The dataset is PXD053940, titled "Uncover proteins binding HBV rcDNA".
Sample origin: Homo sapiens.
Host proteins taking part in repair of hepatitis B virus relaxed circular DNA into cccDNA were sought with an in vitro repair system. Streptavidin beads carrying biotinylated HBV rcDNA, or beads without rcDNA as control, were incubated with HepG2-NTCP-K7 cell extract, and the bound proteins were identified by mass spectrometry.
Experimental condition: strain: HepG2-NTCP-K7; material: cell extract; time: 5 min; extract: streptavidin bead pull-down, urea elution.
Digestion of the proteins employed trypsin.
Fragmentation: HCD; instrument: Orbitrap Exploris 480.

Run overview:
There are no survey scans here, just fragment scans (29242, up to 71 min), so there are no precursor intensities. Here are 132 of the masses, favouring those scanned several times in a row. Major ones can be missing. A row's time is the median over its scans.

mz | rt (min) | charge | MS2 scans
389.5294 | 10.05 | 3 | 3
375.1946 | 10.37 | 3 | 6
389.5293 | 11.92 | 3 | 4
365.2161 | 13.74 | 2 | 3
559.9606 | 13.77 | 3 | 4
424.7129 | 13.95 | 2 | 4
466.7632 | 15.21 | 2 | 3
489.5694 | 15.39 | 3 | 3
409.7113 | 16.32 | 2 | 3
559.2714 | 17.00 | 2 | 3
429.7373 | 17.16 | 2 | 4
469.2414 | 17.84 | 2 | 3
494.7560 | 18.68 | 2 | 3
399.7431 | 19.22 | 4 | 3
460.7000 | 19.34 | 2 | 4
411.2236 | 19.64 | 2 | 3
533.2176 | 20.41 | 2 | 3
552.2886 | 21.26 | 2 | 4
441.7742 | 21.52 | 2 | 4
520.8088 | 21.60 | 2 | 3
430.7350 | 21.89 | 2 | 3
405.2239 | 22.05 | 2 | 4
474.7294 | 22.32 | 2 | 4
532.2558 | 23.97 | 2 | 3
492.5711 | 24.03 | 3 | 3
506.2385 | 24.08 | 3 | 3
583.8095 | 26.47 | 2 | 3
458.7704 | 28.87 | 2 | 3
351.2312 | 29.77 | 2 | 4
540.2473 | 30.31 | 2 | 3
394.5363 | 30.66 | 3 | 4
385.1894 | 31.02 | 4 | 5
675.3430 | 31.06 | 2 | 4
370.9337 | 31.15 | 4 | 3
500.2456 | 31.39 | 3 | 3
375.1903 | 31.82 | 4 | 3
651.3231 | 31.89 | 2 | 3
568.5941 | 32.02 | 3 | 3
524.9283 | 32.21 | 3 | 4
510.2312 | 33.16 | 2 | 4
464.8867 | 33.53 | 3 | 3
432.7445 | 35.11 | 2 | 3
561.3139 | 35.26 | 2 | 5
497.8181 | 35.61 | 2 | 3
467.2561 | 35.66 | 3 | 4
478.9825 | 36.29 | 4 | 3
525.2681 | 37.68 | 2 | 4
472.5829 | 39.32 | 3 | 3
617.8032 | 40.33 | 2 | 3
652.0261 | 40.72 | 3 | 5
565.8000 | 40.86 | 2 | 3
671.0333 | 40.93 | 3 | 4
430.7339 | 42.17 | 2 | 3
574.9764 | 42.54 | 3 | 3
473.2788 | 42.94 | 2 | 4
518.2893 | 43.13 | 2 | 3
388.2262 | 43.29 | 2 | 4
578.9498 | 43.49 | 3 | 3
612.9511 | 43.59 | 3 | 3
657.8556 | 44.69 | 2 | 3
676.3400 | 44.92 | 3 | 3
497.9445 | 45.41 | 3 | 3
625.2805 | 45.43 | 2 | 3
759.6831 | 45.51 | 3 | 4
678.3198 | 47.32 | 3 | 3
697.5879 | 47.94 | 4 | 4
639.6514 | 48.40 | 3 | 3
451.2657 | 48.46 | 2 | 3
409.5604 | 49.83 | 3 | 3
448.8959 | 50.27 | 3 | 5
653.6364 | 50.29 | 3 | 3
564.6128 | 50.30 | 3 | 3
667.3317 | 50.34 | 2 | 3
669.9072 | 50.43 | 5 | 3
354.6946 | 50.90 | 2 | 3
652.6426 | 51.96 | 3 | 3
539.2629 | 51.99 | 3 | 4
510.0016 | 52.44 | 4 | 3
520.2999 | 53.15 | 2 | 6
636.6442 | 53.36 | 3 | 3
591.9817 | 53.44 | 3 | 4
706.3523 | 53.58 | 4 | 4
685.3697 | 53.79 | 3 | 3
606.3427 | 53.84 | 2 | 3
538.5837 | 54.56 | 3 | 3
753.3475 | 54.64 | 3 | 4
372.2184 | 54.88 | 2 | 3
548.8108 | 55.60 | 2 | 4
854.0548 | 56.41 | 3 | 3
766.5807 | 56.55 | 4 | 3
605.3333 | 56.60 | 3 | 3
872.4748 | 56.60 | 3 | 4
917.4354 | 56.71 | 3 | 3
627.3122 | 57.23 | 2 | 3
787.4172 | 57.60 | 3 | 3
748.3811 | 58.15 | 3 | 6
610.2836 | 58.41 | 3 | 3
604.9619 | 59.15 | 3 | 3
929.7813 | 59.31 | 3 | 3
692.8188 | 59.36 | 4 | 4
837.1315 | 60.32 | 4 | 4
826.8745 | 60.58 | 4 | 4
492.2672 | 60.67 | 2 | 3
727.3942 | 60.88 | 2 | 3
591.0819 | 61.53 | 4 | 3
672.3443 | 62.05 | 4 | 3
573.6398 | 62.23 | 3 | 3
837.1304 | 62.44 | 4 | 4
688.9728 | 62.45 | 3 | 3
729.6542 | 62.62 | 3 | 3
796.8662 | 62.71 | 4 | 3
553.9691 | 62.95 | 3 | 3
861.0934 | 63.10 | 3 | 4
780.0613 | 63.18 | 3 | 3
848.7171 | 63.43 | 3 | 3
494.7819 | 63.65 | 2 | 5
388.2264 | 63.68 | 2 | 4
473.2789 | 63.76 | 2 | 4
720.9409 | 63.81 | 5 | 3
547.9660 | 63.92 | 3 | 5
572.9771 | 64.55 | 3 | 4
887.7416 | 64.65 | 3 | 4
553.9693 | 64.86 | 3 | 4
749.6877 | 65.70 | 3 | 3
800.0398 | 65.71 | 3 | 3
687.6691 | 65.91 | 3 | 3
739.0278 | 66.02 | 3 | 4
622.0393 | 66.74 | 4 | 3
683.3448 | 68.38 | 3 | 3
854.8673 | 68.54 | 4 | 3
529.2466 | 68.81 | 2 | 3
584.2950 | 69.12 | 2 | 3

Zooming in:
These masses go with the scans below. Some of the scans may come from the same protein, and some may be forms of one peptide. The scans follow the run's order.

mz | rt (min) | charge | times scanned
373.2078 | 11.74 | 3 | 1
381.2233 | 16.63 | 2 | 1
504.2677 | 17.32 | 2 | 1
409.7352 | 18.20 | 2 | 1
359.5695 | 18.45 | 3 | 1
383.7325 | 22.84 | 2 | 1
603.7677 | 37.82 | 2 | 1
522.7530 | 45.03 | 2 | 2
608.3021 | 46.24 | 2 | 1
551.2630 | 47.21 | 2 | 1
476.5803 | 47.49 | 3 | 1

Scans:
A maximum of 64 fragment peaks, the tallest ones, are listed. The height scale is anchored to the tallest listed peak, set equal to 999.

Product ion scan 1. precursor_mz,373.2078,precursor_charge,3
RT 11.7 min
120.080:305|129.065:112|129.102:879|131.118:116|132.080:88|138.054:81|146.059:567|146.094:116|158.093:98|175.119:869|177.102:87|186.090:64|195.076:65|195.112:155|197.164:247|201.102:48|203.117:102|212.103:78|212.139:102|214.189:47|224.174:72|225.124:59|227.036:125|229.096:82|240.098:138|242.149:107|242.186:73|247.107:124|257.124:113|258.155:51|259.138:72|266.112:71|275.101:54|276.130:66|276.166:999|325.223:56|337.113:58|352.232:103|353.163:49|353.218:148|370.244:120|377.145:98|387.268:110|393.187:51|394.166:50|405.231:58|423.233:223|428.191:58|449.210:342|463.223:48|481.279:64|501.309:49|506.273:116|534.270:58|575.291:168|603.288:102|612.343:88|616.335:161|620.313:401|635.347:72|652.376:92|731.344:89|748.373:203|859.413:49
Suggested sequence: no confident match

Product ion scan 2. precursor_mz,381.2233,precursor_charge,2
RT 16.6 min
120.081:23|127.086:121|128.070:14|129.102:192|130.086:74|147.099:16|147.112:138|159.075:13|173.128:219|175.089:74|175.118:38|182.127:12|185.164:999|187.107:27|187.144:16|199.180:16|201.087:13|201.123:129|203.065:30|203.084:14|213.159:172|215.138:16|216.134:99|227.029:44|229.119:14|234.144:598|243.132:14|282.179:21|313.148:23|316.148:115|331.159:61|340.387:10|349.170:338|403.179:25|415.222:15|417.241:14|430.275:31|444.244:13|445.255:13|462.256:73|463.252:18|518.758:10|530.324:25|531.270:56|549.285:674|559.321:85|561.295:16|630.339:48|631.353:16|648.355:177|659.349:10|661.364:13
Suggested sequence: LVSIDSK (0.99)
Ion assignments: 129.102 y1-H2O | 130.086 y1-NH3 | 147.112 y1 | 173.128 int. SI-CO | 185.164 a2 | 187.107 int. VS | 201.123 int. SI | 203.065 int. DS | 213.159 b2 | 216.134 y2-H2O | 229.119 int. ID | 234.144 y2 | 282.179 b3-H2O | 316.148 int. SID | 331.159 y3-H2O | 349.170 y3 | 403.179 int. SIDS | 444.244 y4-H2O | 462.256 y4 | 531.270 y5-H2O | 549.285 y5 | 630.339 y6-H2O | 648.355 y6

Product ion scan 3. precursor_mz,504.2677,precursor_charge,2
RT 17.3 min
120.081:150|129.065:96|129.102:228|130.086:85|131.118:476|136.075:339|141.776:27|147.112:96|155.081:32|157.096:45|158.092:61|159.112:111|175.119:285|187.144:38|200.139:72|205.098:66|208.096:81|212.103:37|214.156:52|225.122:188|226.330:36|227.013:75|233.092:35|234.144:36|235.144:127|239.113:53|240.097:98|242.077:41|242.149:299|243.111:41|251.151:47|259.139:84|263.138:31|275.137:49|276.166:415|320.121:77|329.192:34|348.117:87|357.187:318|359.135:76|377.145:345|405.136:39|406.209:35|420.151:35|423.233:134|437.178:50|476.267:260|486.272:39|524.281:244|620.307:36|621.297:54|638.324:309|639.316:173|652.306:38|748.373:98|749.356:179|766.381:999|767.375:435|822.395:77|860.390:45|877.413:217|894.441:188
Suggested sequence: IQQNTFTR (0.99)
Ion assignments: 120.081 imm. F | 158.092 y1-NH3 | 175.119 y1 | 214.156 a2 | 225.122 b2-NH3 | 242.149 b2 | 259.139 y2-NH3 | 276.166 y2 | 406.209 y3-NH3 | 423.233 y3 | 524.281 y4 | 620.307 y5-H2O | 621.297 y5-NH3 | 638.324 y5 | 748.373 y6-H2O | 749.356 y6-NH3 | 766.381 y6 | 877.413 y7-NH3 | 894.441 y7

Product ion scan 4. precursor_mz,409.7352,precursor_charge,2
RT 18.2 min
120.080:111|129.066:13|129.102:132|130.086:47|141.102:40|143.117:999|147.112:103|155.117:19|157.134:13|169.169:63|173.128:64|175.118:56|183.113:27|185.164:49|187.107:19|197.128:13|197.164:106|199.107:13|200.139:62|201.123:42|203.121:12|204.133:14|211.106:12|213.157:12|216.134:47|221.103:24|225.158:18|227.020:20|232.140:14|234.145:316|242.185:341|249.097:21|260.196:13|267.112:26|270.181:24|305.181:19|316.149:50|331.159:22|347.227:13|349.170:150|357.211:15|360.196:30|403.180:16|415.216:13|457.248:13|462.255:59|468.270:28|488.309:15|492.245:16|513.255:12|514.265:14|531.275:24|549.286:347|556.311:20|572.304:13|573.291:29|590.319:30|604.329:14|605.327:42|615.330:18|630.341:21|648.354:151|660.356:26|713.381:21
Compared with scan 2, this peptide measures about 57.02 Da heavier. The peaks in common include that scan's y1, y2, y3, y4, y5 and y6. Shifted by that mass: that scan's b2 to 270.181.
Suggested sequence: [+57.0215]-LVSIDSK (0.90)
Ion assignments: 129.102 y1-H2O | 130.086 y1-NH3 | 143.117 a1 | 147.112 y1 | 173.128 int. SI-CO | 183.113 int. SI-H2O | 187.107 int. VS | 201.123 int. SI | 216.134 y2-H2O | 234.145 y2 | 242.185 a2 | 270.181 b2 | 316.149 int. SID | 331.159 y3-H2O | 349.170 y3 | 357.211 b3 | 403.180 int. SIDS | 415.216 int. VSID | 462.255 y4 | 531.275 y5-H2O | 549.286 y5 | 630.341 y6-H2O | 648.354 y6

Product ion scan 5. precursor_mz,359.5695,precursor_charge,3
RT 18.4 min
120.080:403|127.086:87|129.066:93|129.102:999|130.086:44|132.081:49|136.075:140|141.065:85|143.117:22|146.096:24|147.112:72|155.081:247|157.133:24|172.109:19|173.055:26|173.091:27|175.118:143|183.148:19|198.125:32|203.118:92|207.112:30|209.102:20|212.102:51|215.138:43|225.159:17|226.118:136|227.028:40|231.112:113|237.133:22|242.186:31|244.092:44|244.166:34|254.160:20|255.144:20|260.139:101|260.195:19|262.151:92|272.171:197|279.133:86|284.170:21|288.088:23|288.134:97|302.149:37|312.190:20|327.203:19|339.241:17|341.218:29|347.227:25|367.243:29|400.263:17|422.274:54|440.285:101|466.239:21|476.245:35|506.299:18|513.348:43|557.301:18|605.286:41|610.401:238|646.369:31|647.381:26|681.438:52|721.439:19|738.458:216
Suggested sequence: LKPGAPLRPK (0.99)
Ion assignments: 129.102 y1-H2O | 130.086 y1-NH3 | 147.112 y1 | 225.159 b2-NH3 | 242.186 b2 | 244.166 y2 | 339.241 b3 | 341.218 y6^2 | 400.263 y3 | 513.348 y4 | 610.401 y5 | 681.438 y6 | 721.439 y7-NH3 | 738.458 y7

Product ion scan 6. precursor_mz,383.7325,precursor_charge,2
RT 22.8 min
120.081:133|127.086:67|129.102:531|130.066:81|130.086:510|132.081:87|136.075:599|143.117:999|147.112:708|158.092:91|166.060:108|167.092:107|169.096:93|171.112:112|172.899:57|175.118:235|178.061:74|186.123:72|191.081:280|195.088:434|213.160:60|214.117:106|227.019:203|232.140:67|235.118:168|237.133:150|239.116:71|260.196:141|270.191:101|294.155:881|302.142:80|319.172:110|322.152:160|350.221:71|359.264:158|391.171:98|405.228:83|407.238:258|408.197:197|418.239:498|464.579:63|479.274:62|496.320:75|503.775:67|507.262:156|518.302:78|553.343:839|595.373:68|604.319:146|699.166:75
Suggested sequence: [+43.0058]-GIGHVIK (0.75)
Ion assignments: 129.102 y1-H2O | 130.086 y1-NH3 | 147.112 y1 | 186.123 a2 | 214.117 b2 | 260.196 y2 | 294.155 int. GHV | 359.264 y3 | 407.238 int. IGHV | 408.197 b4 | 479.274 a5 | 496.320 y4 | 507.262 b5 | 553.343 y5

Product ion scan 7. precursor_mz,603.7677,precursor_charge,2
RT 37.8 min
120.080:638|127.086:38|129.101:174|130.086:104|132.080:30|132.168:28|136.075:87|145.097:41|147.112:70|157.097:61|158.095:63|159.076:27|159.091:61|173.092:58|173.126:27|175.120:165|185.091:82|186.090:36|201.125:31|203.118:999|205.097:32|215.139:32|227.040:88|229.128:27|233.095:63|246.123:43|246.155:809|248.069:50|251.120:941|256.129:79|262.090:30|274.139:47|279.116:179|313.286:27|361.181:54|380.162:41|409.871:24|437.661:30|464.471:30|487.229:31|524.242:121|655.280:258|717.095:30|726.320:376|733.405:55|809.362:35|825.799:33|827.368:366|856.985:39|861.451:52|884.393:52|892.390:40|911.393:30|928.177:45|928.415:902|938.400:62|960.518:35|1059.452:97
Suggested sequence: FMTTAMYDAR (0.99)
Ion assignments: 120.080 imm. F | 136.075 imm. Y | 145.097 int. TA-CO | 173.092 int. TA | 175.120 y1 | 205.097 int. MT-CO | 229.128 y2-NH3 | 233.095 int. MT | 246.155 y2 | 251.120 a2 | 256.129 int. TTA-H2O | 274.139 int. TTA | 279.116 b2 | 361.181 y3 | 380.162 b3 | 524.242 y4 | 655.280 y5 | 726.320 y6 | 809.362 y7-H2O | 827.368 y7 | 911.393 y8-NH3 | 928.415 y8 | 1059.452 y9

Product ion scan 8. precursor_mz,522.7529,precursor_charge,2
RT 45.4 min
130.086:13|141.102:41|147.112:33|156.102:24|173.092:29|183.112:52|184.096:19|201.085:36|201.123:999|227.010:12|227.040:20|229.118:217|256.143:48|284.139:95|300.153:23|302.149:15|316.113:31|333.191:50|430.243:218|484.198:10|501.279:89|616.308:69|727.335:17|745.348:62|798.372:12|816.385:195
Suggested sequence: DLAEDAPWK (0.99)
Ion assignments: 130.086 y1-NH3 | 147.112 y1 | 173.092 int. AE-CO | 201.085 int. AE | 201.123 a2 | 229.118 b2 | 256.143 int. PW-CO | 284.139 int. PW | 300.153 b3 | 316.113 int. AED | 333.191 y2 | 430.243 y3 | 501.279 y4 | 616.308 y5 | 727.335 y6-H2O | 745.348 y6 | 798.372 y7-H2O | 816.385 y7

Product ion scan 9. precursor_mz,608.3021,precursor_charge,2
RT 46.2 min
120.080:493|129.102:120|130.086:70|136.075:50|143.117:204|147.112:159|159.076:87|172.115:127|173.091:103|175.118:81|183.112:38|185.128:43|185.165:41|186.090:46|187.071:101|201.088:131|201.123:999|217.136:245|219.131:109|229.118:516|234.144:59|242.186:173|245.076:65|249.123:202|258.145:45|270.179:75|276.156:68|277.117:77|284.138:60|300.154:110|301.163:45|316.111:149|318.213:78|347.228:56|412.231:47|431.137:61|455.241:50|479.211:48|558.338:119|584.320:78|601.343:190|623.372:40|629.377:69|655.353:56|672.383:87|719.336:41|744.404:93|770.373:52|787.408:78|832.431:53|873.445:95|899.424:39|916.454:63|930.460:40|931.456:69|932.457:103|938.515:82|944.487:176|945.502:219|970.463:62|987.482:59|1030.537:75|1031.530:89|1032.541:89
Compared with scan 8, this peptide measures about 171.10 Da heavier. Shared peaks include scan 8's b2, b3 and y1. Moved by the same mass: that scan's y3 to 601.343 (y4 here), y4 to 672.383 (y5 here), y5 to 787.408 (y6 here), y6 to 916.454 (y7 here), y7 to 987.482 (y8 here).
Suggested sequence: DLAEDAPWK[+43.0058]K (0.90)
Ion assignments: 129.102 y1-H2O | 130.086 y1-NH3 | 147.112 y1 | 201.123 a2 | 229.118 b2 | 300.154 b3 | 316.111 int. AED | 318.213 y2 | 455.241 int. PWK[+43.0058] | 584.320 y4-NH3 | 601.343 y4 | 655.353 y5-NH3 | 672.383 y5 | 770.373 y6-NH3 | 787.408 y6 | 899.424 y7-NH3 | 916.454 y7 | 970.463 y8-NH3 | 987.482 y8

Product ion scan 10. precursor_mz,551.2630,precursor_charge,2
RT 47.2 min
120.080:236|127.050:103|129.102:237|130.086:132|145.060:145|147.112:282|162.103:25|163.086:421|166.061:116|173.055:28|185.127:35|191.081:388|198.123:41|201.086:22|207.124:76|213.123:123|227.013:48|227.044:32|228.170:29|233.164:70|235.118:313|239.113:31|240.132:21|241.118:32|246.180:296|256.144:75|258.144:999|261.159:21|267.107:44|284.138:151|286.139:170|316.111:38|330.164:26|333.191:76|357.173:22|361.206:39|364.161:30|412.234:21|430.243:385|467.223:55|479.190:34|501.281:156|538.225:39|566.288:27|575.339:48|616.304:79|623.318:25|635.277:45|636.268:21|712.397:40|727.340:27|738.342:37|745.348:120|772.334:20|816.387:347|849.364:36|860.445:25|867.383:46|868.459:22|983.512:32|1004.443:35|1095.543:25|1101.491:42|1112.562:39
Compared with scan 8, this peptide measures about 57.02 Da heavier. The peaks in common include that scan's y1, y2, y3, y4, y5, y6 and y7. Shifted by that mass: scan 8's b2 to 286.139, b3 to 357.173.
Suggested sequence: [+57.0215]-DLAEDAPWK (0.90)
Ion assignments: 129.102 y1-H2O | 130.086 y1-NH3 | 145.060 a1 | 147.112 y1 | 173.055 b1 | 185.127 int. LA | 201.086 int. AE | 256.144 int. PW-CO | 258.144 a2 | 284.138 int. PW | 286.139 b2 | 316.111 int. AED | 333.191 y2 | 357.173 b3 | 412.234 y3-H2O | 430.243 y3 | 501.281 y4 | 616.304 y5 | 727.340 y6-H2O | 745.348 y6 | 816.387 y7

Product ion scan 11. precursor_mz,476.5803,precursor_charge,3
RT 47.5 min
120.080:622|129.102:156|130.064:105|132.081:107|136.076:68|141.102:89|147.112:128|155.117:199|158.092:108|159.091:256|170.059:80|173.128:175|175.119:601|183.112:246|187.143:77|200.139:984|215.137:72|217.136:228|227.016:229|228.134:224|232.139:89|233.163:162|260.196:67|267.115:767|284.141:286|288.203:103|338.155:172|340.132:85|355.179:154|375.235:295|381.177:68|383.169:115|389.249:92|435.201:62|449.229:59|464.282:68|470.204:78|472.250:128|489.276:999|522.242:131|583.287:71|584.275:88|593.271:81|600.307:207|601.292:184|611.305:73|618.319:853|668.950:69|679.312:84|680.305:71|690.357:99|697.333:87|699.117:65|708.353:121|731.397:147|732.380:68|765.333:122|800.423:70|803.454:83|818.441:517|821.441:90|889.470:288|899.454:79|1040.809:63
Suggested sequence: no confident match

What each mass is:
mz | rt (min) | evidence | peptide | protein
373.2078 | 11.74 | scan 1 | unassigned | -
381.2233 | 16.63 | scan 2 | LVSIDSK | FLNA (or a close relative)
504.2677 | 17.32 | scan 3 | IQQNTFTR | FLNA (or a close relative)
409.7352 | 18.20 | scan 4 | [+57.0215]-LVSIDSK | FLNA (or a close relative)
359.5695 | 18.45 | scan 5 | LKPGAPLRPK | FLNA
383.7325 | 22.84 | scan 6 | [+43.0058]-GIGHVIK (uncertain) | UPF1, if the peptide is right
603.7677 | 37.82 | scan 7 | FMTTAMYDAR | UPF1
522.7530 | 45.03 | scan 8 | DLAEDAPWK | FLNA (or a close relative)
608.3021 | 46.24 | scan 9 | DLAEDAPWK[+43.0058]K | FLNA (or a close relative)
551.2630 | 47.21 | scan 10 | [+57.0215]-DLAEDAPWK | FLNA (or a close relative)
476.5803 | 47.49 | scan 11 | unassigned | -

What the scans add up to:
- Scans 2, 3, 4, 5, 8, 9 and 10: 5 peptides of Filamin-A (FLNA, P21333). These scans cover residues 34-51, 121-127 and 269-278 of its 2647 residues. 4 of the peptides could also come from a close relative.